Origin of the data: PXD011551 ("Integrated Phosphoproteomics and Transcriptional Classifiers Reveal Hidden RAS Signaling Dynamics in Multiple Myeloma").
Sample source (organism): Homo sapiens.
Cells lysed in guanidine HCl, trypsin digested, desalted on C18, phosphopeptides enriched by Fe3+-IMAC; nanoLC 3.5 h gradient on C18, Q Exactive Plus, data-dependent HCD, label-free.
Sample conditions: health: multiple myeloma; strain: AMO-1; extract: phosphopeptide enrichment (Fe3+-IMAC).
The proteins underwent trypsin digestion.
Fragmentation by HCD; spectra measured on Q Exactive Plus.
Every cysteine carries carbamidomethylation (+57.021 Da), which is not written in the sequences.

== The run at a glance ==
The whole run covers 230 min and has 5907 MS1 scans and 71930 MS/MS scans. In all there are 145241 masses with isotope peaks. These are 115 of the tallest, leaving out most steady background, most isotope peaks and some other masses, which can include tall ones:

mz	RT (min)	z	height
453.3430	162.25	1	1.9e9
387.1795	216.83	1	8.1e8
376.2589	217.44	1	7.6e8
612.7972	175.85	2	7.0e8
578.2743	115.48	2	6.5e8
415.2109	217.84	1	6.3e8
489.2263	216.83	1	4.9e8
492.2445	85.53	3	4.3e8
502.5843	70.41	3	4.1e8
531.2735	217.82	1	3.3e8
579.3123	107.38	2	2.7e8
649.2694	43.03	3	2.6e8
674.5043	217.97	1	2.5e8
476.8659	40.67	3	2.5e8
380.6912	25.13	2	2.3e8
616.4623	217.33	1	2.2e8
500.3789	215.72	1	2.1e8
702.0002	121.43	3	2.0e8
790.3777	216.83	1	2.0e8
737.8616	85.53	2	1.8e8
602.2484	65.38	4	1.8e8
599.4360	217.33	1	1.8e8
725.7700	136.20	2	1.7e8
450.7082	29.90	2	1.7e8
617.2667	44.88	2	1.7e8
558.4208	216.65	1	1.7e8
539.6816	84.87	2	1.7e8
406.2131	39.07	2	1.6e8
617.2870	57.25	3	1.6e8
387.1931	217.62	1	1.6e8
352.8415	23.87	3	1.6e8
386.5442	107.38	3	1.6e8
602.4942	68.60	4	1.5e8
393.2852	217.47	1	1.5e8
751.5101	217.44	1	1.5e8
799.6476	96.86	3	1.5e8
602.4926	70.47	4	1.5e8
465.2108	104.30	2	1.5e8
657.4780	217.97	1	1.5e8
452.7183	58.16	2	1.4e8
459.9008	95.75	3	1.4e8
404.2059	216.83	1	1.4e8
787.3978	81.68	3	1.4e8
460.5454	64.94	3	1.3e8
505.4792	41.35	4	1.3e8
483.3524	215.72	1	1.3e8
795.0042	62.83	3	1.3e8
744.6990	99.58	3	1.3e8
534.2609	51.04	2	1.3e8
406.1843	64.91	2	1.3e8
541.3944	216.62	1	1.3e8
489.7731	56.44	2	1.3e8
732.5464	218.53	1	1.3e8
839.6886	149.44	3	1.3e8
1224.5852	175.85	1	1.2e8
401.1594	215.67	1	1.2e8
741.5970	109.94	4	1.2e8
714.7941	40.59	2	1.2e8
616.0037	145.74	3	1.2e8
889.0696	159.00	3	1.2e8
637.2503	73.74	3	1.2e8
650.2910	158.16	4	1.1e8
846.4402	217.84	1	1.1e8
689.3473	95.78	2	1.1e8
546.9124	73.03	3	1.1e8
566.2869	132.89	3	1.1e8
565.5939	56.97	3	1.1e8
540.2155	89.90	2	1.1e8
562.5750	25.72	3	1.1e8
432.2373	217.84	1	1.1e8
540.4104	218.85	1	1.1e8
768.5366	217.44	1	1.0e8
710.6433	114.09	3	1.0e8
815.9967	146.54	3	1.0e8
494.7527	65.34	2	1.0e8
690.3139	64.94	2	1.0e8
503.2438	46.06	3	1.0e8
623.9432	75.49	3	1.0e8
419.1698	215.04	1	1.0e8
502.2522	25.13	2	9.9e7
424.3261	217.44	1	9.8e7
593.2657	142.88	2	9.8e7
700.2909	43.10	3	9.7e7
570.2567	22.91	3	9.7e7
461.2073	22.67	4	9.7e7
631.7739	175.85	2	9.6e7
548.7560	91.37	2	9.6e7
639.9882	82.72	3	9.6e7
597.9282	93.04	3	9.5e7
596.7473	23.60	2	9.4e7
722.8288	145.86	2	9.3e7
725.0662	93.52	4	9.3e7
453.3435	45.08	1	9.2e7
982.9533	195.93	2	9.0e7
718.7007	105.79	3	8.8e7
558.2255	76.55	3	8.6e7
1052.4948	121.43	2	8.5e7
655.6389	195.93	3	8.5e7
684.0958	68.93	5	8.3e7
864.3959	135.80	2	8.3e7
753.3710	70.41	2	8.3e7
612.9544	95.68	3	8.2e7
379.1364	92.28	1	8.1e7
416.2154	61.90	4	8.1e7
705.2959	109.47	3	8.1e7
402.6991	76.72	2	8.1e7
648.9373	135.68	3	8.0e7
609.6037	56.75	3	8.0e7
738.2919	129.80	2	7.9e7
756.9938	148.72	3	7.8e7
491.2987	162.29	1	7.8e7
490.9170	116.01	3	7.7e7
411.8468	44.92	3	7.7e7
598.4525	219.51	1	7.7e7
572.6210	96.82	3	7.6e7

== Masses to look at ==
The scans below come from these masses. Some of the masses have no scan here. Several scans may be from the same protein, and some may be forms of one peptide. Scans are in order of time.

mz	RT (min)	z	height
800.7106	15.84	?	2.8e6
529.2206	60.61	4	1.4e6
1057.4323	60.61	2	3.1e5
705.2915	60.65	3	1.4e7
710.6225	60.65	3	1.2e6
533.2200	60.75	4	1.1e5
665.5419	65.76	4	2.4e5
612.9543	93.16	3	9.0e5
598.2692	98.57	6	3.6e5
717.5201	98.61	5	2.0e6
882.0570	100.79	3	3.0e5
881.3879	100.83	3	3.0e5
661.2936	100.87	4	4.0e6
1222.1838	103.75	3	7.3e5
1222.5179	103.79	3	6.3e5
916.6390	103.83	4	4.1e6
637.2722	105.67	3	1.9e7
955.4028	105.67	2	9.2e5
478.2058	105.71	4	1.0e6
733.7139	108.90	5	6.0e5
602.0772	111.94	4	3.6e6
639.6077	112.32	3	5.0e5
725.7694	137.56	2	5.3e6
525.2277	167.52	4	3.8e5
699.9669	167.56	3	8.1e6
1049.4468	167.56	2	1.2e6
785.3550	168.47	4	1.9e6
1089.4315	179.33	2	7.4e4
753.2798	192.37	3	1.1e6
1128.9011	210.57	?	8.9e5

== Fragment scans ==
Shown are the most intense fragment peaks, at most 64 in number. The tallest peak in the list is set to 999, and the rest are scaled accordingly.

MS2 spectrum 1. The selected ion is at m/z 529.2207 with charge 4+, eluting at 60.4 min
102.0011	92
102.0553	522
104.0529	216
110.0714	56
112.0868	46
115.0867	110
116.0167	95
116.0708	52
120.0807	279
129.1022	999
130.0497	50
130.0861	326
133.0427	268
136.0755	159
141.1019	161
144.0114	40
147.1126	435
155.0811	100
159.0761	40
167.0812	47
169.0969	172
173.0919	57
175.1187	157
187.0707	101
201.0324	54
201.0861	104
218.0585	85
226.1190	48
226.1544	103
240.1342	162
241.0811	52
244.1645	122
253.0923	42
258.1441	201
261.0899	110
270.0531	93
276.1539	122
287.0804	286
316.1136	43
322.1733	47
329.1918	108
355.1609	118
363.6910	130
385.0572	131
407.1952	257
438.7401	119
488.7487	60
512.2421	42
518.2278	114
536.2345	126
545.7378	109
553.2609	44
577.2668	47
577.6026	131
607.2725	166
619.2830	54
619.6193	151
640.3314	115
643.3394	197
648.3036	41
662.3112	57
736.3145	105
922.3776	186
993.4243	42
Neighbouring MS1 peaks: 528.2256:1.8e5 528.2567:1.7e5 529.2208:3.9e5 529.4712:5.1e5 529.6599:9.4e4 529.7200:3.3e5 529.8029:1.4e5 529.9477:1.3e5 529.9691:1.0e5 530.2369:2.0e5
Peptide call: CGS[+79.9663]PREEKPAGEEAEMEK, 0.99
Annotated peaks:
* 102.06 = immonium E
* 104.05 = immonium M
* 112.09 = immonium R-NH3
* 129.10 = y1-H2O+
* 130.09 = y1-NH3+
* 133.04 = a1+
* 147.11 = y1+
* 218.06 = b2+
* 226.12 = internal-PAG
* 258.14 = y2-H2O+
* 276.15 = y2+
* 287.08 = b3-H3PO4+
* 316.11 = internal-GEE
* 355.16 = internal-PAGE
* 385.06 = b3+
* 407.20 = y3+
* 512.24 = b9-H3PO4++
* 518.23 = y4-H2O+
* 536.23 = y4+
* 545.74 = y10++
* 577.27 = y15+++
* 607.27 = y5+
* 736.31 = y6+
* 922.38 = y8+
* 993.42 = y9+

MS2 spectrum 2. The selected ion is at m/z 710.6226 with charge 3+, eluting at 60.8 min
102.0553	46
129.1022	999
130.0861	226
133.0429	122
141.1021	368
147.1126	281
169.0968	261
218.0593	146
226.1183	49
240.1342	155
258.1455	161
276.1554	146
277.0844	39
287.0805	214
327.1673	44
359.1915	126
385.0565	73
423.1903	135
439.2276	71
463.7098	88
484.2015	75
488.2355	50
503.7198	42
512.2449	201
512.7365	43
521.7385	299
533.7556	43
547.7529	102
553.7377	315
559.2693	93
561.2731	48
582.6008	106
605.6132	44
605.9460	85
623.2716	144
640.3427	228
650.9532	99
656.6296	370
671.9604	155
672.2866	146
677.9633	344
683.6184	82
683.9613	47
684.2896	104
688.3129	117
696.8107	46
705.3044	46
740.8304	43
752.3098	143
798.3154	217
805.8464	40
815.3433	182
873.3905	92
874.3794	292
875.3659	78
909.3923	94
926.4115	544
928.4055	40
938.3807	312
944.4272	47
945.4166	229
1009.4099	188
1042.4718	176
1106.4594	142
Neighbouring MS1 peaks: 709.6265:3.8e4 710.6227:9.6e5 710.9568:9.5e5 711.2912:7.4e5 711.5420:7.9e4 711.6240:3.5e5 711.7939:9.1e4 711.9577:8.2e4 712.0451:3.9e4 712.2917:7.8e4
Relative to scan 1, the neutral mass is about 15.99 Da heavier. Shared peaks include that scan's b2+, b3+, y1+ and y2+. Shifted by that mass: that scan's y3+ to 423.19, y5+ to 623.27, y6+ to 752.31, y8+ to 938.38, y9+ to 1009.41.
Peptide call: CGS[+79.9663]PREEKPAGEEAEM[+15.9949]EK, 0.99
Annotated peaks:
* 102.06 = immonium E
* 129.10 = y1-H2O+
* 130.09 = y1-NH3+
* 133.04 = a1+
* 141.10 = internal-PA-CO
* 147.11 = y1+
* 169.10 = internal-PA
* 218.06 = b2+
* 226.12 = internal-PAG
* 258.15 = y2-H2O+
* 276.16 = y2+
* 277.08 = internal-EM[+15.9949]
* 287.08 = b3-H3PO4+
* 359.19 = y3-CH4SO+
* 385.06 = b3+
* 423.19 = y3+
* 463.71 = b8-H3PO4++
* 484.20 = internal-PAGEE
* 488.24 = y4-CH4SO+
* 512.24 = b9-H3PO4++
* 521.74 = y10-CH4SO++
* 547.75 = b10-H3PO4++
* 553.74 = y10++
* 559.27 = y5-CH4SO+
* 582.60 = y15+++
* 623.27 = y5+
* 640.34 = internal-PREEK
* 677.96 = p-H3PO4+++
* 688.31 = y6-CH4SO+
* 705.30 = b13-H3PO4++
* 740.83 = b14-H3PO4++
* 752.31 = y6+
* 798.32 = b7-H3PO4+
* 873.39 = y15++
* 874.38 = y8-CH4SO+
* 926.41 = b8-H3PO4+
* 938.38 = y8+
* 945.42 = y9-CH4SO+
* 1009.41 = y9+
* 1042.47 = y10-CH4SO+
* 1106.46 = y10+

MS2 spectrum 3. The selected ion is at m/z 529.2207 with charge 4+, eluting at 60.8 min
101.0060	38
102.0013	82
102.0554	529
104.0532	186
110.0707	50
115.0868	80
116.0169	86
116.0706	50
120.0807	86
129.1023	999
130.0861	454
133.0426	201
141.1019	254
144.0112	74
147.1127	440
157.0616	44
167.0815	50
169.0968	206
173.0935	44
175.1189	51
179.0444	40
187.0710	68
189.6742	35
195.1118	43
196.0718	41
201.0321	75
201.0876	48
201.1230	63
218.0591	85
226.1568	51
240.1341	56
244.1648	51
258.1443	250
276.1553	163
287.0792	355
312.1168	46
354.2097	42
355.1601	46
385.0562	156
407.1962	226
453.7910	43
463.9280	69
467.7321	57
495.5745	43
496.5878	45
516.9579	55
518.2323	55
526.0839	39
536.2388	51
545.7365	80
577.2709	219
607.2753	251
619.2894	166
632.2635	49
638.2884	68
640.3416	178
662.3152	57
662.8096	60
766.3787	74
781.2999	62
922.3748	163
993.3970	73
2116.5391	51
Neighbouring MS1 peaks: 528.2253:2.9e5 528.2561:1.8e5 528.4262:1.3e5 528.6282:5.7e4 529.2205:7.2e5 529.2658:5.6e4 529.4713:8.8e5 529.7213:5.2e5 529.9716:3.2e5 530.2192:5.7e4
Same precursor as scan 1 and at about the same time. The peaks in common include that scan's y1+, y2+, y3+, y4+, y5+, y8+, y10++ and y15+++.
Peptide call: CGS[+79.9663]PREEKPAGEEAEMEK, 0.99
Annotated peaks:
* 102.06 = immonium E
* 104.05 = immonium M
* 129.10 = y1-H2O+
* 130.09 = y1-NH3+
* 133.04 = a1+
* 141.10 = internal-PA-CO
* 147.11 = y1+
* 169.10 = internal-PA
* 173.09 = internal-EA-CO
* 187.07 = internal-GE
* 201.09 = internal-EA
* 218.06 = b2+
* 226.16 = internal-KP
* 258.14 = y2-H2O+
* 276.16 = y2+
* 287.08 = b3-H3PO4+
* 355.16 = internal-PAGE
* 385.06 = b3+
* 407.20 = y3+
* 518.23 = y4-H2O+
* 536.24 = y4+
* 545.74 = y10++
* 577.27 = y15+++
* 607.28 = y5+
* 640.34 = internal-PREEK
* 781.30 = b14-NH3++
* 922.37 = y8+

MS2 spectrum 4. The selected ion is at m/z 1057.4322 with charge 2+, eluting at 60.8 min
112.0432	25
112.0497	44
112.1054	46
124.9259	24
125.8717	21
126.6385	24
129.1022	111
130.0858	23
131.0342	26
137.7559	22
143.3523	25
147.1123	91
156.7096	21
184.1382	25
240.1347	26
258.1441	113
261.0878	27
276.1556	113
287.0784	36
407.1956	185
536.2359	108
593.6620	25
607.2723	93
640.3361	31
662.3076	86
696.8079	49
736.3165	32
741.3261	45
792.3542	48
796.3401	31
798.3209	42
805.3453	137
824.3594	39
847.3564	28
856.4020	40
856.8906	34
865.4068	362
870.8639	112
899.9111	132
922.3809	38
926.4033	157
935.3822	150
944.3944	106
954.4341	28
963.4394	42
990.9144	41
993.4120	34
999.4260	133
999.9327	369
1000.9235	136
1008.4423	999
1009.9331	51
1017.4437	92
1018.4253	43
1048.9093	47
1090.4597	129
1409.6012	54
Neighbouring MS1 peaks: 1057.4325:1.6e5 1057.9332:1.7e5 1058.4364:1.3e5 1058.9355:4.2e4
Same neutral mass as scan 1, in a different charge state and at about the same time. Recurring here: scan 1's y1+, y2+, y3+, y4+, y5+, y6+, y8+ and y9+.
Peptide call: CGS[+79.9663]PREEKPAGEEAEMEK, 0.99
Annotated peaks:
* 129.10 = y1-H2O+
* 130.09 = y1-NH3+
* 147.11 = y1+
* 258.14 = y2-H2O+
* 261.09 = internal-EM
* 276.16 = y2+
* 287.08 = b3-H3PO4+
* 407.20 = y3+
* 536.24 = y4+
* 607.27 = y5+
* 640.34 = internal-PREEK
* 736.32 = y6+
* 798.32 = b7-H3PO4+
* 805.35 = b15-H3PO4++
* 847.36 = y7-H2O+
* 856.40 = y15-H2O++
* 856.89 = y15-NH3++
* 865.41 = y15++
* 870.86 = b16-H3PO4++
* 899.91 = y16-H3PO4++
* 922.38 = y8+
* 926.40 = b8-H3PO4+
* 935.38 = b17-H3PO4++
* 993.41 = y9+
* 1008.44 = p-H3PO4++
* 1048.91 = p-NH3++
* 1090.46 = y10+
* 1409.60 = b13-H3PO4+

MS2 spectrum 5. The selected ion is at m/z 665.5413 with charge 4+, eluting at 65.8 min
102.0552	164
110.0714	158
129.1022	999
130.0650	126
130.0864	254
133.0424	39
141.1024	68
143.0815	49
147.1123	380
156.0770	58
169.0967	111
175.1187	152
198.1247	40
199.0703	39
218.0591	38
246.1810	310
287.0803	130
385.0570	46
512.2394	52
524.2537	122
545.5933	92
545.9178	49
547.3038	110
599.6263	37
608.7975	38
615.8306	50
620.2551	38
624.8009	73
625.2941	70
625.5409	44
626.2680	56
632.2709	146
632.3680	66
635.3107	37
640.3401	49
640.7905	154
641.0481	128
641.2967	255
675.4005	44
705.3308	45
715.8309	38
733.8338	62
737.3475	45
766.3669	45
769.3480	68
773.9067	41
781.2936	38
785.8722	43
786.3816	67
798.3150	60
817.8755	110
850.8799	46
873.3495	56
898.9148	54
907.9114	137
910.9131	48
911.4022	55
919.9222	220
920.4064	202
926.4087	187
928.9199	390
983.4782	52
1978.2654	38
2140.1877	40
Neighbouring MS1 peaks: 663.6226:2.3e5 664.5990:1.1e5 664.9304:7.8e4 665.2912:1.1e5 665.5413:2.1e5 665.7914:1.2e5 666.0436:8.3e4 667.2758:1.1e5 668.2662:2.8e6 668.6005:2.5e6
Peptide call: CGS[+79.9663]PREEKPAGEEAEM[+15.9949]EKATEVK at M+1, 0.99
Annotated peaks:
* 102.06 = immonium E
* 129.10 = y1-H2O+
* 130.09 = y1-NH3+
* 133.04 = a1+
* 147.11 = y1+
* 218.06 = b2+
* 246.18 = y2+
* 287.08 = b3-H3PO4+
* 385.06 = b3+
* 512.24 = b9-H3PO4++
* 545.59 = y15+++
* 547.30 = y5+
* 640.34 = internal-PREEK
* 640.79 = p-H3PO4++++
* 675.40 = y6+
* 705.33 = y12++
* 733.83 = y13++
* 769.35 = y14++
* 781.29 = b14-NH3++
* 798.32 = b7-H3PO4+
* 817.88 = y15++
* 926.41 = b8-H3PO4+

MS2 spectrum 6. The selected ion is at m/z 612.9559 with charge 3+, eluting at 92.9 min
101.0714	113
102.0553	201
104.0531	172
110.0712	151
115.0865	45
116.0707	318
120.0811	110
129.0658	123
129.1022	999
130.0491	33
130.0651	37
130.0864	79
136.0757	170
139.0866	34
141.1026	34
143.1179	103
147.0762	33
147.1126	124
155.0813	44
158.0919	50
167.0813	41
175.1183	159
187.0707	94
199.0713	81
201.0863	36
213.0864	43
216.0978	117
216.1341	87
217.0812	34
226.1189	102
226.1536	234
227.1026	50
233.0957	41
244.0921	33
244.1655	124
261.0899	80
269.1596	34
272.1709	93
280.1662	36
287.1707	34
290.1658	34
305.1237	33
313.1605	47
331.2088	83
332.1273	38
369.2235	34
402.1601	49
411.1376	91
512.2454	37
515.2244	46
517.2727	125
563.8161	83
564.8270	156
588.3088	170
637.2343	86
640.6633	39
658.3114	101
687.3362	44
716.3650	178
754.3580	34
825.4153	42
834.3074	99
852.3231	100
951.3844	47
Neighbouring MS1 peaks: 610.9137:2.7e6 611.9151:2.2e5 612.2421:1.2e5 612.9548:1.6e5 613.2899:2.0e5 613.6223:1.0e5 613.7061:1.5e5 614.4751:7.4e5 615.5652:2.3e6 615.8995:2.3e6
Peptide call: SKAPGS[+79.9663]PLSSEGAAGEGVR, 0.50 or SKAPGSPLS[+79.9663]SEGAAGEGVR, 0.25 or SKAPGSPLSS[+79.9663]EGAAGEGVR, 0.15
Positional isomers that this scan does not fully resolve.
Annotated peaks for the first candidate:
* 102.06 = immonium E
* 158.09 = y1-NH3+
* 175.12 = y1+
* 216.13 = b2+
* 269.16 = b3-H2O+
* 287.17 = b3+
* 331.21 = y3+
* 517.27 = y5+
* 588.31 = y6+
* 716.37 = y8+

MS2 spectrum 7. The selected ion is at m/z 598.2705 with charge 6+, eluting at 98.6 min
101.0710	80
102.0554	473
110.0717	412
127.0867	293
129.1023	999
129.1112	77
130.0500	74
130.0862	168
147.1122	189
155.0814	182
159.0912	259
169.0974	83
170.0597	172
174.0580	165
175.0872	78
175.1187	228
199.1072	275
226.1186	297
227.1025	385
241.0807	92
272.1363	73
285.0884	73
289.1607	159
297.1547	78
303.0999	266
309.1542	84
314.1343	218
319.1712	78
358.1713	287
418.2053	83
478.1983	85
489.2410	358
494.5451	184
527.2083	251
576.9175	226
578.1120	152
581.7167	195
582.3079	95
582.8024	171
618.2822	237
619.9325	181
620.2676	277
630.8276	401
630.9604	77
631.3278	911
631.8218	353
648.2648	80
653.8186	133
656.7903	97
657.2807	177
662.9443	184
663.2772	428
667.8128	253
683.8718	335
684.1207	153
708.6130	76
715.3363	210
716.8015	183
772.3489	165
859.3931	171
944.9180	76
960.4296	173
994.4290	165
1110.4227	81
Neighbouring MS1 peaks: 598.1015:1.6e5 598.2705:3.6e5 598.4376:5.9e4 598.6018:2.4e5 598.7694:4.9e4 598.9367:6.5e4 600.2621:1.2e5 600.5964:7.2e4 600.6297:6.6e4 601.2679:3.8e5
Peptide call: ARRS[+79.9663]SEEVDGQHPAQEEVPESPQTSGPEAENR at M+1, 0.45 or ARRSS[+79.9663]EEVDGQHPAQEEVPESPQTSGPEAENR at M+1, 0.45
Positional isomers that this scan does not fully resolve.
Annotated peaks for the first candidate:
* 101.07 = immonium Q
* 102.06 = immonium E
* 110.07 = immonium H
* 175.12 = y1+
* 272.14 = y2-NH3+
* 289.16 = y2+
* 297.15 = internal-PAQ
* 314.13 = internal-PES
* 358.17 = y6++
* 418.21 = y3+
* 478.20 = b12+++
* 489.24 = y4+
* 576.92 = b15+++
* 618.28 = y5+
* 619.93 = b16+++
* 620.27 = b5-H2O+
* 648.26 = b11++
* 662.94 = b17+++
* 663.28 = b17+++ isotope
* 667.81 = b12-H3PO4++
* 715.34 = y6+
* 716.80 = b12++
* 772.35 = y7+
* 859.39 = y8+
* 944.92 = b17-H3PO4++
* 960.43 = y9+

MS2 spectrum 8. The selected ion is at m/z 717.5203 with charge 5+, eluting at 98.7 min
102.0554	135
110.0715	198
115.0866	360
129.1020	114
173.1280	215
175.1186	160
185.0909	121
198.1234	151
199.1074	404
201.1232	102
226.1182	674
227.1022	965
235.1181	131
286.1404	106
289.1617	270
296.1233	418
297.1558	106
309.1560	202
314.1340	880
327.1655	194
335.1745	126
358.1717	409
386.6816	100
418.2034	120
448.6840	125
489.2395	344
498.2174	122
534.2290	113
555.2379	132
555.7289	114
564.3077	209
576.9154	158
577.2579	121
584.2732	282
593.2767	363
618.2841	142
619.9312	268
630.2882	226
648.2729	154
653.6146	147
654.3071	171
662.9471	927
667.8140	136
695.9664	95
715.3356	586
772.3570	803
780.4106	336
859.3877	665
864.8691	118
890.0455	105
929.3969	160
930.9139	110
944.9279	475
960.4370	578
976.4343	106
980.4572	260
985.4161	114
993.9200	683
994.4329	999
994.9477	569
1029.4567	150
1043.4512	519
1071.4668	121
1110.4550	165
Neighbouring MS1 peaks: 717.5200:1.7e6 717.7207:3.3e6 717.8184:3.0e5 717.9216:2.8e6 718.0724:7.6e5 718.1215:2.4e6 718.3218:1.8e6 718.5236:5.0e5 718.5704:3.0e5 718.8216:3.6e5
Peptide call: ARRSS[+79.9663]EEVDGQHPAQEEVPESPQTSGPEAENR, 0.50 or ARRS[+79.9663]SEEVDGQHPAQEEVPESPQTSGPEAENR, 0.45
Positional isomers that this scan does not fully resolve.
Annotated peaks for the first candidate:
* 102.06 = immonium E
* 110.07 = immonium H
* 175.12 = y1+
* 185.09 = internal-SP
* 198.12 = internal-PQ-CO
* 199.11 = internal-PE-CO
* 226.12 = internal-PQ
* 227.10 = internal-PE
* 235.12 = internal-HP
* 289.16 = y2+
* 296.12 = internal-PES-H2O
* 297.16 = internal-PAQ
* 309.16 = internal-PQT-H2O
* 314.13 = internal-PES
* 327.17 = internal-PQT
* 335.17 = b6-H3PO4++
* 358.17 = y6++
* 386.68 = y7++
* 418.20 = y3+
* 448.68 = b7++
* 489.24 = y4+
* 498.22 = b8++
* 534.23 = b14+++
* 555.24 = internal-PAQEE
* 555.73 = b9++
* 576.92 = b15+++
* 584.27 = y11-H2O++
* 593.28 = y11++
* 618.28 = y5+
* 619.93 = b16+++
* 648.27 = b11++
* 654.31 = internal-PAQEEV
* 662.95 = b17+++
* 667.81 = b12-H3PO4++
* 695.97 = b18+++
* 715.34 = y6+
* 772.36 = y7+
* 859.39 = y8+
* 864.87 = b15++
* 929.40 = b16++
* 944.93 = b17-H3PO4++
* 960.44 = y9+
* 993.92 = b17++
* 1043.45 = b18++
* 1071.47 = y10-NH3+
* 1110.46 = b9+

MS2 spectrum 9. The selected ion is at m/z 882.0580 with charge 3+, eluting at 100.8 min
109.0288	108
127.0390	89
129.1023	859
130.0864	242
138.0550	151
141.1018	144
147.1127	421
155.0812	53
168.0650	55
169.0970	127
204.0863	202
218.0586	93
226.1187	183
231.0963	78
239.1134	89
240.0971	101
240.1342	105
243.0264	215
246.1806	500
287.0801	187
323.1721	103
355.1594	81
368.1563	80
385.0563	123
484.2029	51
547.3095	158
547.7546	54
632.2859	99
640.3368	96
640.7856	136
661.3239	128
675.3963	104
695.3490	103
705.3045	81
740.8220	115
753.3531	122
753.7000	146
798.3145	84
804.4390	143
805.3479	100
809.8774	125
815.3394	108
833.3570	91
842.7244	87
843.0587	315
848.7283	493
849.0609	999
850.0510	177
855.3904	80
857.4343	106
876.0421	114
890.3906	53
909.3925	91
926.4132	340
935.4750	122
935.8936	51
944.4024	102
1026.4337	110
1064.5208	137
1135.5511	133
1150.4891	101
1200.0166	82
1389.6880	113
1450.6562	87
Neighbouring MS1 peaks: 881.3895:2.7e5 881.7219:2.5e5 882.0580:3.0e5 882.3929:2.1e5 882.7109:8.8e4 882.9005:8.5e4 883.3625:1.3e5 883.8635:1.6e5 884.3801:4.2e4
Peptide call: CGS[+79.9663]PREEKPAGEEAEMEKATEVK at M+2, 0.99
Annotated peaks:
* 129.10 = y1-H2O+
* 130.09 = y1-NH3+
* 147.11 = y1+
* 218.06 = b2+
* 226.12 = internal-PAG
* 246.18 = y2+
* 287.08 = b3-H3PO4+
* 355.16 = internal-PAGE
* 385.06 = b3+
* 484.20 = internal-PAGEE
* 547.31 = y5+
* 547.75 = b10-H3PO4++
* 640.34 = internal-PREEK
* 640.79 = b12-H3PO4++
* 675.40 = y6+
* 705.30 = b13-H3PO4++
* 740.82 = b14-H3PO4++
* 798.31 = b7-H3PO4+
* 804.44 = y7+
* 805.35 = b15-H3PO4++
* 809.88 = y15++
* 848.73 = p-H3PO4+++
* 849.06 = p-H3PO4+++ isotope
* 926.41 = b8-H3PO4+
* 935.48 = y8+
* 1064.52 = y9+
* 1135.55 = y10+
* 1450.66 = y13+

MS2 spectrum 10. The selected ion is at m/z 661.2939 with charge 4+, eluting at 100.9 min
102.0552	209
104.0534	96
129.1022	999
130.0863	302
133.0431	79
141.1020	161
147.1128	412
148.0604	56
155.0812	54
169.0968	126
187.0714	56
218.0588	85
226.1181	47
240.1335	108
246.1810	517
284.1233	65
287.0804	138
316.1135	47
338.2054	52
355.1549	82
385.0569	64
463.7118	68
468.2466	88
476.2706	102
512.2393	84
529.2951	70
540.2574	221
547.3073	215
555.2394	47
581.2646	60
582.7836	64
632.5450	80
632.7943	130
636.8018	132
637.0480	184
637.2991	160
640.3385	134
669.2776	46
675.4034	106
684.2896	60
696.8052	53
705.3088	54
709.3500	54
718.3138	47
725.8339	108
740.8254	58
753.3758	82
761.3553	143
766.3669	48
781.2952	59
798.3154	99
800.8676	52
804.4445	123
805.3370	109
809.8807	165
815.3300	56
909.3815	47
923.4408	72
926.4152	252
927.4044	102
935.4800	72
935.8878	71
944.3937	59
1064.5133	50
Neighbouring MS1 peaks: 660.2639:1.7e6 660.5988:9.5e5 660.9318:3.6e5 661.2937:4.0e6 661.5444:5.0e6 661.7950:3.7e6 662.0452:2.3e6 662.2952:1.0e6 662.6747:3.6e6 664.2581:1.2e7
Compared with scan 1, this peptide measures about 528.29 Da heavier. The peaks in common include scan 1's b2+, b3+ and y1+. Moved by the same mass, divided by the ion's charge: that scan's y2+ to 804.44 (y7+ here), y3+ to 935.48 (y8+ here), y10++ to 809.88 (y15++ here), y15+++ to 753.38 (y20+++ here).
Peptide call: CGS[+79.9663]PREEKPAGEEAEMEKATEVK, 0.99
Annotated peaks:
* 102.06 = immonium E
* 104.05 = immonium M
* 129.10 = y1-H2O+
* 130.09 = y1-NH3+
* 133.04 = a1+
* 141.10 = internal-PA-CO
* 147.11 = y1+
* 169.10 = internal-PA
* 187.07 = internal-GE
* 218.06 = b2+
* 226.12 = internal-PAG
* 246.18 = y2+
* 287.08 = b3-H3PO4+
* 316.11 = internal-GEE
* 338.21 = y6++
* 385.06 = b3+
* 463.71 = b8-H3PO4++
* 468.25 = y8++
* 476.27 = y4+
* 512.24 = b9-H3PO4++
* 529.30 = y5-H2O+
* 540.26 = y15+++
* 547.31 = y5+
* 555.24 = internal-PAGEEA
* 636.80 = p-H3PO4++++
* 637.05 = p-H3PO4++++ isotope
* 637.30 = p-H3PO4++++ 2nd isotope
* 640.34 = internal-PREEK
* 669.28 = b6-H3PO4+
* 675.40 = y6+
* 705.31 = b13-H3PO4++
* 725.83 = y13++
* 740.83 = b14-H3PO4++
* 753.38 = y20+++
* 761.36 = y14++
* 781.30 = b14-NH3++
* 798.32 = b7-H3PO4+
* 804.44 = y7+
* 809.88 = y15++
* 926.42 = b8-H3PO4+
* 935.48 = y8+

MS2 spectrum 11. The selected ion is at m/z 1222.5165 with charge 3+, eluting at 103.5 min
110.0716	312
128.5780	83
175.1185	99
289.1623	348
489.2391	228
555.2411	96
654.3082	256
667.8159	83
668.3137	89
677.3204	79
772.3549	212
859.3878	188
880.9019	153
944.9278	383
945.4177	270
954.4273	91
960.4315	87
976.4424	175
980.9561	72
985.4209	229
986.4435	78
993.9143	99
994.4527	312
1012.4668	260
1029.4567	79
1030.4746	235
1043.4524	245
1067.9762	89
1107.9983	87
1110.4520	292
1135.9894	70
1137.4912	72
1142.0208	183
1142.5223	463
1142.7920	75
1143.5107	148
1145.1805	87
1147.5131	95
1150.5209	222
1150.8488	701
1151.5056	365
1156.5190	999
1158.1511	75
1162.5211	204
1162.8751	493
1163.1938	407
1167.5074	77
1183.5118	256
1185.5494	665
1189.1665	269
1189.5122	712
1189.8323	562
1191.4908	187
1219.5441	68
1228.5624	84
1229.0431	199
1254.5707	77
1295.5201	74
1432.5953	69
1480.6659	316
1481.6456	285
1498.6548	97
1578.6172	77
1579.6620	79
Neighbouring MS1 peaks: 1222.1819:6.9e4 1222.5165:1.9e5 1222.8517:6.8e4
Peptide call: ARRSS[+79.9663]EEVDGQHPAQEEVPES[+79.9663]PQTSGPEAENR at M+2, 0.40 or ARRS[+79.9663]SEEVDGQHPAQEEVPES[+79.9663]PQTSGPEAENR at M+2, 0.40
Positional isomers that this scan does not fully resolve.
Annotated peaks for the first candidate:
* 110.07 = immonium H
* 175.12 = y1+
* 289.16 = y2+
* 489.24 = y4+
* 555.24 = internal-PAQEE
* 654.31 = internal-PAQEEV
* 667.82 = b12-H3PO4++
* 668.31 = b12-H3PO4++ isotope
* 772.35 = y7+
* 859.39 = y8+
* 944.93 = b17-H3PO4++
* 960.43 = y9+
* 985.42 = b17-NH3++
* 993.91 = b17++
* 994.45 = b18-H3PO4++
* 1012.47 = b9-H3PO4+
* 1043.45 = b18++
* 1110.45 = b9+
* 1147.51 = b20-H2O++
* 1185.55 = y11+
* 1228.56 = y23-H3PO4++
* 1254.57 = y12-H3PO4+
* 1295.52 = b11+
* 1432.60 = b12+
* 1480.67 = y14-H3PO4+
* 1578.62 = y14+
* 1579.66 = b28-NH3++

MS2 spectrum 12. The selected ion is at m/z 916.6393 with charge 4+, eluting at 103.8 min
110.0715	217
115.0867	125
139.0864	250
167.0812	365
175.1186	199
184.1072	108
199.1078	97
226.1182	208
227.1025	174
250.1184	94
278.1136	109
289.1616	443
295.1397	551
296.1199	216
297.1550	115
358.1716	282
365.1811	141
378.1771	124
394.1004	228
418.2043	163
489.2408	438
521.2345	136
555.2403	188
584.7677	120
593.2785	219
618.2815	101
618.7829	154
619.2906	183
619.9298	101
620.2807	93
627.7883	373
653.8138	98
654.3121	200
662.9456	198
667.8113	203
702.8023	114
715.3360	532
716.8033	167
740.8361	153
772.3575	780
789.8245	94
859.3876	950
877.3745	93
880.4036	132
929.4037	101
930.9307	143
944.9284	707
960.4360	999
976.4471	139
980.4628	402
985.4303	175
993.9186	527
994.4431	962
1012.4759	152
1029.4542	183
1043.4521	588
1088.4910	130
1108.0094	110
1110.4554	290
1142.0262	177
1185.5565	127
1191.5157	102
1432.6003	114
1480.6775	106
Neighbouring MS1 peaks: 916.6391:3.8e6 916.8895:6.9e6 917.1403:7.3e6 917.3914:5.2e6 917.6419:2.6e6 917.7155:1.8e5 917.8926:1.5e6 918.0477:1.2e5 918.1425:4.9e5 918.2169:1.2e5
Peptide call: ARRSS[+79.9663]EEVDGQHPAQEEVPES[+79.9663]PQTSGPEAENR, 0.50 or ARRS[+79.9663]SEEVDGQHPAQEEVPES[+79.9663]PQTSGPEAENR, 0.45
Positional isomers that this scan does not fully resolve.
Annotated peaks for the first candidate:
* 110.07 = immonium H
* 175.12 = y1+
* 199.11 = internal-PE-CO
* 226.12 = internal-PQ
* 227.10 = internal-PE
* 289.16 = y2+
* 297.16 = internal-PAQ
* 358.17 = y6++
* 394.10 = internal-PES[+79.9663]
* 418.20 = y3+
* 489.24 = y4+
* 555.24 = internal-PAQEE
* 584.77 = y11-NH3++
* 593.28 = y11++
* 618.28 = y5+
* 619.93 = b16+++
* 627.79 = y12-H3PO4++
* 654.31 = internal-PAQEEV
* 662.95 = b17+++
* 667.81 = b12-H3PO4++
* 715.34 = y6+
* 716.80 = b12++
* 740.84 = y14-H3PO4++
* 772.36 = y7+
* 789.82 = y14++
* 859.39 = y8+
* 880.40 = b16-H3PO4++
* 929.40 = b16++
* 944.93 = b17-H3PO4++
* 960.44 = y9+
* 993.92 = b17++
* 1012.48 = b9-H3PO4+
* 1043.45 = b18++
* 1088.49 = y10+
* 1110.46 = b9+
* 1185.56 = y11+
* 1432.60 = b12+
* 1480.68 = y14-H3PO4+

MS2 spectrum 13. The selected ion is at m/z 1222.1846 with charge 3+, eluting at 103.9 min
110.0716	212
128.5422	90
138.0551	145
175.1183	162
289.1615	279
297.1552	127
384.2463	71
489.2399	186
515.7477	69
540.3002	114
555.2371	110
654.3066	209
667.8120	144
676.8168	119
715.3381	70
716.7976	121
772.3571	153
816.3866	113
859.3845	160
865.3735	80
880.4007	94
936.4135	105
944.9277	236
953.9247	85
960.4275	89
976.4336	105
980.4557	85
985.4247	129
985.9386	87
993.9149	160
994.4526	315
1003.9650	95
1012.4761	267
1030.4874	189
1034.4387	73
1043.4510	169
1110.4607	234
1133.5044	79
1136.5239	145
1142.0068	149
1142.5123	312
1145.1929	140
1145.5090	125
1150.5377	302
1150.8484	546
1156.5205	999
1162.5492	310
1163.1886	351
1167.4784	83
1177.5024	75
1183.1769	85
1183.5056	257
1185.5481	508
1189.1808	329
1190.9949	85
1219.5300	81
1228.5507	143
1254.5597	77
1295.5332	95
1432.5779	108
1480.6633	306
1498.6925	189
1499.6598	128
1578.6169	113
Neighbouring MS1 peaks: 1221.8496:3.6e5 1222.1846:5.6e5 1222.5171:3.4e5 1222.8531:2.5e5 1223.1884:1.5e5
Peptide call: ARRSS[+79.9663]EEVDGQHPAQEEVPES[+79.9663]PQTSGPEAENR at M+1, 0.55 or ARRS[+79.9663]SEEVDGQHPAQEEVPES[+79.9663]PQTSGPEAENR at M+1, 0.40
Positional isomers that this scan does not fully resolve.
Annotated peaks for the first candidate:
* 110.07 = immonium H
* 175.12 = y1+
* 289.16 = y2+
* 297.16 = internal-PAQ
* 384.25 = b3+
* 489.24 = y4+
* 540.30 = b5-H3PO4+
* 555.24 = internal-PAQEE
* 654.31 = internal-PAQEEV
* 667.81 = b12-H3PO4++
* 715.34 = y6+
* 716.80 = b12++
* 772.36 = y7+
* 859.38 = y8+
* 880.40 = b16-H3PO4++
* 944.93 = b17-H3PO4++
* 960.43 = y9+
* 993.91 = b17++
* 994.45 = b18-H3PO4++
* 1012.48 = b9-H3PO4+
* 1034.44 = b18-H2O++
* 1043.45 = b18++
* 1110.46 = b9+
* 1167.48 = b10+
* 1185.55 = y11+
* 1189.18 = p-H3PO4+++
* 1190.99 = b21-H3PO4++
* 1228.55 = y23-H3PO4++
* 1254.56 = y12-H3PO4+
* 1295.53 = b11+
* 1432.58 = b12+
* 1480.66 = y14-H3PO4+

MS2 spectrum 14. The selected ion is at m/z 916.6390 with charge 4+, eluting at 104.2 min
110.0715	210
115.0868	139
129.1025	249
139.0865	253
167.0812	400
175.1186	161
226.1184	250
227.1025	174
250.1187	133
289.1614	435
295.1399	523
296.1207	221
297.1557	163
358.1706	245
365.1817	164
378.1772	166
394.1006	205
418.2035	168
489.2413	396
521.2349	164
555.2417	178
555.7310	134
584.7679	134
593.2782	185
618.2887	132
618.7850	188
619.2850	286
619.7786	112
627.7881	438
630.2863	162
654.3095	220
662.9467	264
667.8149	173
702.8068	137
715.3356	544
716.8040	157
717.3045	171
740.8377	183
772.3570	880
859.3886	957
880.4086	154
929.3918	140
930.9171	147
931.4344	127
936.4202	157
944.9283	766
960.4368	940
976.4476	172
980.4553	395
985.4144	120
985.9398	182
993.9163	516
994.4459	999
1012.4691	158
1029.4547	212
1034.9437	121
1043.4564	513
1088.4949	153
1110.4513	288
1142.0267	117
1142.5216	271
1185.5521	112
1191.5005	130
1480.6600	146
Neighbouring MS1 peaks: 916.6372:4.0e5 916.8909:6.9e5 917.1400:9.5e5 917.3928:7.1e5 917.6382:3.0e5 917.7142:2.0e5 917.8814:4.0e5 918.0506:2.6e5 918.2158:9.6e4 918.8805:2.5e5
Peptide call: ARRSS[+79.9663]EEVDGQHPAQEEVPES[+79.9663]PQTSGPEAENR, 0.50 or ARRS[+79.9663]SEEVDGQHPAQEEVPES[+79.9663]PQTSGPEAENR, 0.45
Positional isomers that this scan does not fully resolve.
Annotated peaks for the first candidate:
* 110.07 = immonium H
* 175.12 = y1+
* 226.12 = internal-PQ
* 227.10 = internal-PE
* 289.16 = y2+
* 297.16 = internal-PAQ
* 358.17 = y6++
* 394.10 = internal-PES[+79.9663]
* 418.20 = y3+
* 489.24 = y4+
* 555.24 = internal-PAQEE
* 555.73 = b9++
* 584.77 = y11-NH3++
* 593.28 = y11++
* 618.29 = y5+
* 627.79 = y12-H3PO4++
* 654.31 = internal-PAQEEV
* 662.95 = b17+++
* 667.81 = b12-H3PO4++
* 715.34 = y6+
* 716.80 = b12++
* 717.30 = b12++ isotope
* 740.84 = y14-H3PO4++
* 772.36 = y7+
* 859.39 = y8+
* 880.41 = b16-H3PO4++
* 929.39 = b16++
* 944.93 = b17-H3PO4++
* 960.44 = y9+
* 993.92 = b17++
* 1034.94 = b18-NH3++
* 1043.46 = b18++
* 1088.49 = y10+
* 1110.45 = b9+
* 1185.55 = y11+
* 1480.66 = y14-H3PO4+

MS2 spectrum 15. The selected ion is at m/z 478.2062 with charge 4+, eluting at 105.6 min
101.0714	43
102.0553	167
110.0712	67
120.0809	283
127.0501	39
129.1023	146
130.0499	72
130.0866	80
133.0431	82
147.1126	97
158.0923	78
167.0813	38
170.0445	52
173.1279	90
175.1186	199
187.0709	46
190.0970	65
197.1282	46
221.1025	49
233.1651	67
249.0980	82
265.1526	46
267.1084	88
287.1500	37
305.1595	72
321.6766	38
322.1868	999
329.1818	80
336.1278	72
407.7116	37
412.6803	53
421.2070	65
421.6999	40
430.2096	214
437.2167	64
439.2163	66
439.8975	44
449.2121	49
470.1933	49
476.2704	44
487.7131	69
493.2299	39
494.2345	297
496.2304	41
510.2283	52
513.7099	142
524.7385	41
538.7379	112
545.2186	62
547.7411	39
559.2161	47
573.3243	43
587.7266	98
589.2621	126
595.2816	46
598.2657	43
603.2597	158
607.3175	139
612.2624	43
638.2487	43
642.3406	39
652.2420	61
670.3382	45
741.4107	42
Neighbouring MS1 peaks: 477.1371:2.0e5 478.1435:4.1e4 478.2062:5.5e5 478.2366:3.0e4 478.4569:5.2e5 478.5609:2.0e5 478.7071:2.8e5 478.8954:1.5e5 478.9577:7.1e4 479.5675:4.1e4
Peptide call: FRRS[+79.9663]QSDCGELGDFR, 0.90 or FRRSQS[+79.9663]DCGELGDFR, 0.05
Positional isomers that this scan does not fully resolve.
Annotated peaks for the first candidate:
* 101.07 = immonium Q
* 102.06 = immonium E
* 120.08 = immonium F
* 133.04 = immonium C(cam)
* 158.09 = y1-NH3+
* 175.12 = y1+
* 187.07 = internal-GE
* 265.15 = b4-H3PO4++
* 287.15 = b2-NH3+
* 305.16 = y2-NH3+
* 322.19 = y2+
* 329.18 = b5-H3PO4++
* 412.68 = b6-H2O++
* 430.21 = b7-H3PO4++
* 437.22 = y3+
* 470.19 = b7-H2O++
* 494.23 = y4+
* 510.23 = b8-H3PO4++
* 538.74 = b9-H3PO4++
* 559.22 = b8++
* 587.73 = b9++
* 603.26 = b10-H3PO4++
* 607.32 = y5+
* 652.24 = b10++

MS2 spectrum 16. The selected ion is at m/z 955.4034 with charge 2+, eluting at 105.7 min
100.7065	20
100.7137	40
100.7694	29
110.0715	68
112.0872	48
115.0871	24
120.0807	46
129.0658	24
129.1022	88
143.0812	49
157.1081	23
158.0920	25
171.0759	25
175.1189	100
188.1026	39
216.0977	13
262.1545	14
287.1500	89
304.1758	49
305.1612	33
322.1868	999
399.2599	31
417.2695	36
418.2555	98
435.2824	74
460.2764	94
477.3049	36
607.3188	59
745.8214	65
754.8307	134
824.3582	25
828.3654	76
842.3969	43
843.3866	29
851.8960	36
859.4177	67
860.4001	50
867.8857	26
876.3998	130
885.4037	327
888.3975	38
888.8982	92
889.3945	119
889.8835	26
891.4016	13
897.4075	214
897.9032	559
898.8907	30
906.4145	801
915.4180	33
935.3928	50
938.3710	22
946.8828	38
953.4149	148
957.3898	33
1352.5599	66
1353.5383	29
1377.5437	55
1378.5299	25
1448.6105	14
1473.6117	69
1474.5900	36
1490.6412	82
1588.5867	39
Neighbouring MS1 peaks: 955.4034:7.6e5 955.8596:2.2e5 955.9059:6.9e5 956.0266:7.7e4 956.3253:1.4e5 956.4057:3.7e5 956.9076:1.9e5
Same neutral mass as scan 15, at another charge and at about the same time. Shared peaks include that scan's y1+, y2+ and y5+.
Peptide call: FRRS[+79.9663]QSDCGELGDFR, 0.55 or FRRSQS[+79.9663]DCGELGDFR, 0.40
Positional isomers that this scan does not fully resolve.
Annotated peaks for the first candidate:
* 112.09 = immonium R-NH3
* 120.08 = immonium F
* 157.11 = y1-H2O+
* 158.09 = y1-NH3+
* 175.12 = y1+
* 188.10 = internal-QS-CO
* 216.10 = internal-QS
* 287.15 = b2-NH3+
* 304.18 = b2+
* 305.16 = y2-NH3+
* 322.19 = y2+
* 460.28 = b3+
* 607.32 = y5+
* 745.82 = b13-H3PO4++
* 754.83 = y13-H3PO4++
* 824.36 = b6-H2O+
* 859.42 = b7-H3PO4+
* 906.41 = p-H3PO4++
* 935.39 = y8-H2O+
* 946.88 = p-NH3++
* 953.41 = y8+
* 957.39 = b7+
* 1352.56 = y12-H3PO4+
* 1490.64 = b13-H3PO4+

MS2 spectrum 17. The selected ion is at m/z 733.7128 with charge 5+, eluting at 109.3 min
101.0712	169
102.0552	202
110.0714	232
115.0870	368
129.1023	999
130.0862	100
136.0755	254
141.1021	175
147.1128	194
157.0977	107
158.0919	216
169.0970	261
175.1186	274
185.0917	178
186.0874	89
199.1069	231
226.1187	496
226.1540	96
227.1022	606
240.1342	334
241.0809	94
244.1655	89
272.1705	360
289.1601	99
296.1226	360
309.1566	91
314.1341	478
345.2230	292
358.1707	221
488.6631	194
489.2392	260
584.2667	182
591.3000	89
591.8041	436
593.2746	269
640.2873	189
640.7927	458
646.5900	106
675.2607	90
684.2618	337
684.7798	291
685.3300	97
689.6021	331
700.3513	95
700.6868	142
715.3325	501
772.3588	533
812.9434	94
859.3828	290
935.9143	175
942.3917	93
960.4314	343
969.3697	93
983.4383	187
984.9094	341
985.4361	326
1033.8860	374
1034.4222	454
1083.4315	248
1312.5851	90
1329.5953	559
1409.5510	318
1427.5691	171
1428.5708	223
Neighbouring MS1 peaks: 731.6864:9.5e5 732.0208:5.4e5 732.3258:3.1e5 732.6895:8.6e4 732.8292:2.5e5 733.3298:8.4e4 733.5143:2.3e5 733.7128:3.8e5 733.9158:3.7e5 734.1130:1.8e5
Peptide call: ARRS[+79.9663]S[+79.9663]EEVDGQHPAQEEVPESPQTSGPEAENR at M+1, 0.90
Annotated peaks:
* 101.07 = immonium Q
* 102.06 = immonium E
* 110.07 = immonium H
* 158.09 = y1-NH3+
* 175.12 = y1+
* 289.16 = y2+
* 296.12 = internal-PES-H2O
* 314.13 = internal-PES
* 358.17 = y6++
* 488.66 = b7++
* 489.24 = y4+
* 584.27 = y11-H2O++
* 593.27 = y11++
* 640.29 = internal-PESPQT
* 646.59 = b16+++
* 689.60 = b17+++
* 715.33 = y6+
* 772.36 = y7+
* 859.38 = y8+
* 960.43 = y9+
* 969.37 = b16++
* 983.44 = y18-H2O++
* 984.91 = b17-H3PO4++
* 1033.89 = b17++
* 1083.43 = b18++

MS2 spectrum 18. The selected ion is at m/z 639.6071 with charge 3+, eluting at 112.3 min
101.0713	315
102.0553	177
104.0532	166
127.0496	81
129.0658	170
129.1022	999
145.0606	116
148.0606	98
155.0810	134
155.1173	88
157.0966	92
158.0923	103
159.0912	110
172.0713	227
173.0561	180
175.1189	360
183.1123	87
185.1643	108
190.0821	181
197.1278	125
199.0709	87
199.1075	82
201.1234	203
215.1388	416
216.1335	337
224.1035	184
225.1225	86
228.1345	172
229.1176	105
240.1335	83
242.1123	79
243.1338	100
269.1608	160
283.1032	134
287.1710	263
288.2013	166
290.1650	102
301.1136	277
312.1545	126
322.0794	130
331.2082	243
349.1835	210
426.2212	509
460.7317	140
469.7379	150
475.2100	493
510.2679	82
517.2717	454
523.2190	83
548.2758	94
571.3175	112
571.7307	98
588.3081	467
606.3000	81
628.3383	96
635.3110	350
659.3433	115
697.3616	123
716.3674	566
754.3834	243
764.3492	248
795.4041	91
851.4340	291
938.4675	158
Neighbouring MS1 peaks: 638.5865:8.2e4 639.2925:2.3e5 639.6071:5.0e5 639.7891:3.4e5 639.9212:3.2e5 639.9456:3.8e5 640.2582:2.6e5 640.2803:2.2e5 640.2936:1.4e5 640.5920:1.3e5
Peptide call: SKAPGS[+79.9663]PLS[+79.9663]SEGAAGEGVR, 0.55 or SKAPGS[+79.9663]PLSS[+79.9663]EGAAGEGVR, 0.30
Positional isomers that this scan does not fully resolve.
Annotated peaks for the first candidate:
* 102.06 = immonium E
* 158.09 = y1-NH3+
* 175.12 = y1+
* 199.11 = b2-NH3+
* 216.13 = b2+
* 269.16 = b3-H2O+
* 287.17 = b3+
* 322.08 = internal-PGS[+79.9663]
* 331.21 = y3+
* 510.27 = b6-H3PO4+
* 517.27 = y5+
* 588.31 = y6+
* 606.30 = y13-H3PO4++
* 659.34 = y7+
* 716.37 = y8+

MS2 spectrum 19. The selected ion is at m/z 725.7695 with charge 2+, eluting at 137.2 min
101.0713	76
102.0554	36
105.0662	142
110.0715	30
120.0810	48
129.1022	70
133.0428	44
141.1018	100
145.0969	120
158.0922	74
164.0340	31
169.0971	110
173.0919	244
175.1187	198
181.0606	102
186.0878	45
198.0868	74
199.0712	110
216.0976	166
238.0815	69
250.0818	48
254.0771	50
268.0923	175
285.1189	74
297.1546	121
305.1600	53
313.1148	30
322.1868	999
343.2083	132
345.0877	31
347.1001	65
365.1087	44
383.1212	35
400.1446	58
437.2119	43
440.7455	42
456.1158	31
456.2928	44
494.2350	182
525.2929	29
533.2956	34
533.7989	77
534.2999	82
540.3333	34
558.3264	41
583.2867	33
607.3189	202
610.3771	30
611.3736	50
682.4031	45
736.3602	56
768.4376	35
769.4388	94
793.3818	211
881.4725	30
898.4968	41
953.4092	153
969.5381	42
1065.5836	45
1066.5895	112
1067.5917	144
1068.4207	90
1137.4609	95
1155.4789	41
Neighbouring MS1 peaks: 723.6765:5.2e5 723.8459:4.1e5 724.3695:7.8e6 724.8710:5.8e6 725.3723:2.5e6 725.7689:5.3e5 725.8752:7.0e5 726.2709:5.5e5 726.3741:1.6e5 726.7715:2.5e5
Compared with scan 15, this peptide measures about 459.27 Da lighter. Shared peaks include scan 15's y1+, y2+, y3+, y4+ and y5+.
Peptide call: SQS[+79.9663]DCGELGDFR, 0.98
Annotated peaks:
* 101.07 = immonium Q
* 102.06 = immonium E
* 120.08 = immonium F
* 133.04 = immonium C(cam)
* 158.09 = y1-NH3+
* 175.12 = y1+
* 198.09 = b2-H2O+
* 199.07 = b2-NH3+
* 216.10 = b2+
* 285.12 = b3-H3PO4+
* 305.16 = y2-NH3+
* 322.19 = y2+
* 347.10 = internal-CGE
* 400.14 = b4-H3PO4+
* 437.21 = y3+
* 494.24 = y4+
* 607.32 = y5+
* 736.36 = y6+
* 793.38 = y7+
* 953.41 = y8+
* 1137.46 = y10-H3PO4+

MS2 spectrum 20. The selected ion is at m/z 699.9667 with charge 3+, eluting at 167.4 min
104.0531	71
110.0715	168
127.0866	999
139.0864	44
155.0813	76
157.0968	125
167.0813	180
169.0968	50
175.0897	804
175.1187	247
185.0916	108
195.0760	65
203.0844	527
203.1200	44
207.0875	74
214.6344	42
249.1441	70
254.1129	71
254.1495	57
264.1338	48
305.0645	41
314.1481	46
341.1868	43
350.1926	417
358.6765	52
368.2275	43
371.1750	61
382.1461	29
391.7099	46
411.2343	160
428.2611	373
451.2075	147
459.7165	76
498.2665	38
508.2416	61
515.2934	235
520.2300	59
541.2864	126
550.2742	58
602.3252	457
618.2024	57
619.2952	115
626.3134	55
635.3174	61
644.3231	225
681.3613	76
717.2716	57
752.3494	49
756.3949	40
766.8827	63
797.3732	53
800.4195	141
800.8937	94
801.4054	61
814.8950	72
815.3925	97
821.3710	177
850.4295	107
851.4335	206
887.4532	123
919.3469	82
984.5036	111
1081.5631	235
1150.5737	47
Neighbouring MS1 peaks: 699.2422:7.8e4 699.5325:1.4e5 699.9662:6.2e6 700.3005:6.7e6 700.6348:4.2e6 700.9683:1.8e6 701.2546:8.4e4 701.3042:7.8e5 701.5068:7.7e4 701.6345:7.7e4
Peptide call: AMVS[+79.9663]PFHS[+79.9663]PPSTPSSPGVR, 0.99
Annotated peaks:
* 104.05 = immonium M
* 110.07 = immonium H
* 127.09 = internal-PG-CO
* 155.08 = internal-PG
* 157.10 = internal-GV
* 167.08 = internal-PS-H2O
* 175.09 = a2+
* 175.12 = y1+
* 185.09 = internal-PS
* 203.08 = b2+
* 214.63 = y4++
* 249.14 = y5-H2O++
* 254.15 = internal-PGV
* 305.06 = internal-HS[+79.9663]
* 341.19 = y7-H2O++
* 350.19 = y7++
* 371.18 = b4-H3PO4+
* 391.71 = y8-H2O++
* 411.23 = y4-NH3+
* 428.26 = y4+
* 498.27 = y5-NH3+
* 515.29 = y5+
* 541.29 = y11++
* 602.33 = y6+
* 644.32 = y13-H3PO4++
* 681.36 = y7-H2O+
* 752.35 = b7-H3PO4+
* 800.42 = y8+
* 887.45 = y9+
* 919.35 = b8-H3PO4+
* 984.50 = y10+
* 1081.56 = y11+
* 1150.57 = y12-H3PO4+

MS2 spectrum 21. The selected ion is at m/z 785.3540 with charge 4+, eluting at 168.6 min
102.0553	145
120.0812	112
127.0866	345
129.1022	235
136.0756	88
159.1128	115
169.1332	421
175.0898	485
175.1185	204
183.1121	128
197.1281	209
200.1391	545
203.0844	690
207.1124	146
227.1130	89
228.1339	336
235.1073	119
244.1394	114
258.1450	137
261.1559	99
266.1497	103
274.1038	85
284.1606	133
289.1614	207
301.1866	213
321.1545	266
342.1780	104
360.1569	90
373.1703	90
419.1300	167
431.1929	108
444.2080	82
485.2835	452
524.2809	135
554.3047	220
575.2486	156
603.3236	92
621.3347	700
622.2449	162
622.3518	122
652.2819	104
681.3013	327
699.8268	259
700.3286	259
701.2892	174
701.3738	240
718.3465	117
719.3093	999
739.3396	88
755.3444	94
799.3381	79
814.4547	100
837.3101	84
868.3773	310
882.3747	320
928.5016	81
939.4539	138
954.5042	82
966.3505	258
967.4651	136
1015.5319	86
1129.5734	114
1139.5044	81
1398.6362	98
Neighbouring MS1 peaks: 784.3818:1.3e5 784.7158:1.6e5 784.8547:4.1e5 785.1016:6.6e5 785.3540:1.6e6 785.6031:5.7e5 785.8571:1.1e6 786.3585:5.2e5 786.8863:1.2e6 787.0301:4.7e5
Peptide call: SRPS[+79.9663]EAEEVPVSFDQPPEGSHLPCYNK at M+2, 0.85
Annotated peaks:
* 102.06 = immonium E
* 120.08 = immonium F
* 129.10 = y1-H2O+
* 136.08 = immonium Y
* 227.11 = b2-NH3+
* 244.14 = b2+
* 261.16 = y2+
* 681.30 = y5+
* 699.83 = y12++
* 700.33 = y12++ isotope
* 739.34 = b7-H3PO4+
* 755.34 = y13-NH3++
* 837.31 = b7+
* 868.38 = b8-H3PO4+
* 966.35 = b8+
* 1398.64 = y12+

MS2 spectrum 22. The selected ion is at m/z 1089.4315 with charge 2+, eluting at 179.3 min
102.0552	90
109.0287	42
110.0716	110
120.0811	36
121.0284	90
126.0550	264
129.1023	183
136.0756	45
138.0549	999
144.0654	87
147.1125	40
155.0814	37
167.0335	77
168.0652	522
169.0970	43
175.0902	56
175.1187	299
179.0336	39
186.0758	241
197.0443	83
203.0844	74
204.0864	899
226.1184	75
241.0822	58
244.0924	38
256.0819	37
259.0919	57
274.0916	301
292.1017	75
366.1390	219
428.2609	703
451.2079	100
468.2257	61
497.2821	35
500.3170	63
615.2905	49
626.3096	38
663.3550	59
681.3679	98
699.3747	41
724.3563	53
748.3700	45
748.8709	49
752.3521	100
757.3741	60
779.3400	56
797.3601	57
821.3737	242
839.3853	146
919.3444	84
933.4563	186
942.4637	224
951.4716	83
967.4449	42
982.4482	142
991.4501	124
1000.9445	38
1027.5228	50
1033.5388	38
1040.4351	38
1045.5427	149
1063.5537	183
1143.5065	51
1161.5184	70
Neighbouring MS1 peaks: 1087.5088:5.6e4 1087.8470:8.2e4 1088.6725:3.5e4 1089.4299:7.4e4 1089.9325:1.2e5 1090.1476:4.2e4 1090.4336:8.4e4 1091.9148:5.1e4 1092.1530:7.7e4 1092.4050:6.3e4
Compared with scan 20, the neutral mass is about 79.97 Da heavier. The peaks in common include that scan's b2+, y1+ and y4+. Moved by the same mass: that scan's y11+ to 1161.52.
Peptide call: AMVS[+79.9663]PFHS[+79.9663]PPSTPSS[+79.9663]PGVR, 0.70 or AMVS[+79.9663]PFHS[+79.9663]PPST[+79.9663]PSSPGVR, 0.05
Positional isomers that this scan does not fully resolve.
Annotated peaks for the first candidate:
* 110.07 = immonium H
* 120.08 = immonium F
* 175.09 = a2+
* 175.12 = y1+
* 203.08 = b2+
* 428.26 = y4+
* 468.23 = b5-H3PO4+
* 497.28 = y5-H3PO4+
* 615.29 = b6-H3PO4+
* 681.37 = y7-H3PO4+
* 752.35 = b7-H3PO4+
* 779.34 = y7+
* 919.34 = b8-H3PO4+
* 1040.44 = p-H3PO4++
* 1063.55 = y11-H3PO4+
* 1143.51 = y11-H2O+
* 1161.52 = y11+

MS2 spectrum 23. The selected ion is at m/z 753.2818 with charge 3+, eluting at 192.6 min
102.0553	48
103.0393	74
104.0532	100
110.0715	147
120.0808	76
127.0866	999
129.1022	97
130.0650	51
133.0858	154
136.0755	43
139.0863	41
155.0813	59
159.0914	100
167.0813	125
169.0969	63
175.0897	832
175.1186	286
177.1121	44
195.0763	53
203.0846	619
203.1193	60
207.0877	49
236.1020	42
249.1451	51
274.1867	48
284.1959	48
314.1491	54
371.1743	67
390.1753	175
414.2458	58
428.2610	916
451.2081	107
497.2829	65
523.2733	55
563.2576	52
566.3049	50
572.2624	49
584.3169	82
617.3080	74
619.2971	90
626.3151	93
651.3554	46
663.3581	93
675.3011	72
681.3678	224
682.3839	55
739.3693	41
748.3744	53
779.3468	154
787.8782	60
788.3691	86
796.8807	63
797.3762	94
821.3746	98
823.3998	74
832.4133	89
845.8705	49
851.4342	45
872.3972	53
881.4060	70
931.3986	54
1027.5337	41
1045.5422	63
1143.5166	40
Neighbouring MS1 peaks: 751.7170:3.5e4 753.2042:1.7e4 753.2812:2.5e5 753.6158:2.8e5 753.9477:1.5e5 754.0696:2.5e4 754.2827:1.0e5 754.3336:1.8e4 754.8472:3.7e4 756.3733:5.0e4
Relative to scan 20, the neutral mass is about 159.95 Da heavier. The peaks in common include scan 20's b2+, y1+ and y4+.
Peptide call: AMVS[+79.9663]PFHS[+79.9663]PPST[+79.9663]PSS[+79.9663]PGVR, 0.65 or AMVS[+79.9663]PFHS[+79.9663]PPS[+79.9663]TPSS[+79.9663]PGVR, 0.30
Positional isomers that this scan does not fully resolve.
Annotated peaks for the first candidate:
* 104.05 = immonium M
* 110.07 = immonium H
* 120.08 = immonium F
* 127.09 = internal-PG-CO
* 155.08 = internal-PG
* 175.09 = a2+
* 175.12 = y1+
* 203.08 = b2+
* 249.15 = y5-H3PO4++
* 274.19 = y2+
* 371.17 = b4-H3PO4+
* 390.18 = y7++
* 428.26 = y4+
* 497.28 = y5-H3PO4+
* 572.26 = y11-H3PO4++
* 584.32 = y6-H3PO4+
* 681.37 = y7-H3PO4+
* 779.35 = y7+
* 1143.52 = y11-H3PO4+

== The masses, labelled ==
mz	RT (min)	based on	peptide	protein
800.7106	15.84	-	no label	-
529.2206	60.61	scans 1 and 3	CGS[+79.9663]PREEKPAGEEAEMEK	RCSD1
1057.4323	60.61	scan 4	CGS[+79.9663]PREEKPAGEEAEMEK	RCSD1
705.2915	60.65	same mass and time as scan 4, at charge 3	CGS[+79.9663]PREEKPAGEEAEMEK	RCSD1
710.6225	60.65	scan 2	CGS[+79.9663]PREEKPAGEEAEM[+15.9949]EK	RCSD1
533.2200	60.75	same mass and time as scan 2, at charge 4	CGS[+79.9663]PREEKPAGEEAEM[+15.9949]EK	RCSD1
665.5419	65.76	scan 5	CGS[+79.9663]PREEKPAGEEAEM[+15.9949]EKATEVK at M+1	RCSD1
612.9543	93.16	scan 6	SKAPGS[+79.9663]PLSSEGAAGEGVR (site uncertain)	RCSD1
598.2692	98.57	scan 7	ARRS[+79.9663]SEEVDGQHPAQEEVPESPQTSGPEAENR at M+1 (site uncertain)	RCSD1
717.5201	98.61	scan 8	ARRSS[+79.9663]EEVDGQHPAQEEVPESPQTSGPEAENR (site uncertain)	RCSD1
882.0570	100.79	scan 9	CGS[+79.9663]PREEKPAGEEAEMEKATEVK at M+2	RCSD1
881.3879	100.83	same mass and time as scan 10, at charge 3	CGS[+79.9663]PREEKPAGEEAEMEKATEVK	RCSD1
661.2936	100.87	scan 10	CGS[+79.9663]PREEKPAGEEAEMEKATEVK	RCSD1
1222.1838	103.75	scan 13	ARRSS[+79.9663]EEVDGQHPAQEEVPES[+79.9663]PQTSGPEAENR at M+1 (site uncertain)	RCSD1
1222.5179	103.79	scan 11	ARRSS[+79.9663]EEVDGQHPAQEEVPES[+79.9663]PQTSGPEAENR at M+2 (site uncertain)	RCSD1
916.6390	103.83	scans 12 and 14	ARRSS[+79.9663]EEVDGQHPAQEEVPES[+79.9663]PQTSGPEAENR (site uncertain)	RCSD1
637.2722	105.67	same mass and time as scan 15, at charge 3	FRRS[+79.9663]QSDCGELGDFR (site uncertain)	RCSD1
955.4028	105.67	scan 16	FRRS[+79.9663]QSDCGELGDFR (site uncertain)	RCSD1
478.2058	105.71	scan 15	FRRS[+79.9663]QSDCGELGDFR (site uncertain)	RCSD1
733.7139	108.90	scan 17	ARRS[+79.9663]S[+79.9663]EEVDGQHPAQEEVPESPQTSGPEAENR at M+1	RCSD1
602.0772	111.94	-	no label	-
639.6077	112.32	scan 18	SKAPGS[+79.9663]PLS[+79.9663]SEGAAGEGVR (site uncertain)	RCSD1
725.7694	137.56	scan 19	SQS[+79.9663]DCGELGDFR	RCSD1
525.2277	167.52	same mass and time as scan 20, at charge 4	AMVS[+79.9663]PFHS[+79.9663]PPSTPSSPGVR	RCSD1
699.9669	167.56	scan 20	AMVS[+79.9663]PFHS[+79.9663]PPSTPSSPGVR	RCSD1
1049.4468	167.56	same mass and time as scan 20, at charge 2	AMVS[+79.9663]PFHS[+79.9663]PPSTPSSPGVR	RCSD1
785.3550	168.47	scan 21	SRPS[+79.9663]EAEEVPVSFDQPPEGSHLPCYNK at M+2	RCSD1
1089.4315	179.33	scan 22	AMVS[+79.9663]PFHS[+79.9663]PPSTPSS[+79.9663]PGVR (uncertain)	RCSD1, if the peptide is right
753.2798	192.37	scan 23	AMVS[+79.9663]PFHS[+79.9663]PPST[+79.9663]PSS[+79.9663]PGVR (site uncertain)	RCSD1
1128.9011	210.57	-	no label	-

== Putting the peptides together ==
- Scans 1, 2, 3, 4, 5, 6, 7, 8, 9, 10, 11, 12, 13, 14, 15, 16, 17, 18, 19, 20, 21 and 23: 8 peptides of CapZ-interacting protein (RCSD1, Q6JBY9). These scans cover residues 113-158, 174-188, 211-229 and 264-318 of its 416 residues. Scan 22 may belong here too.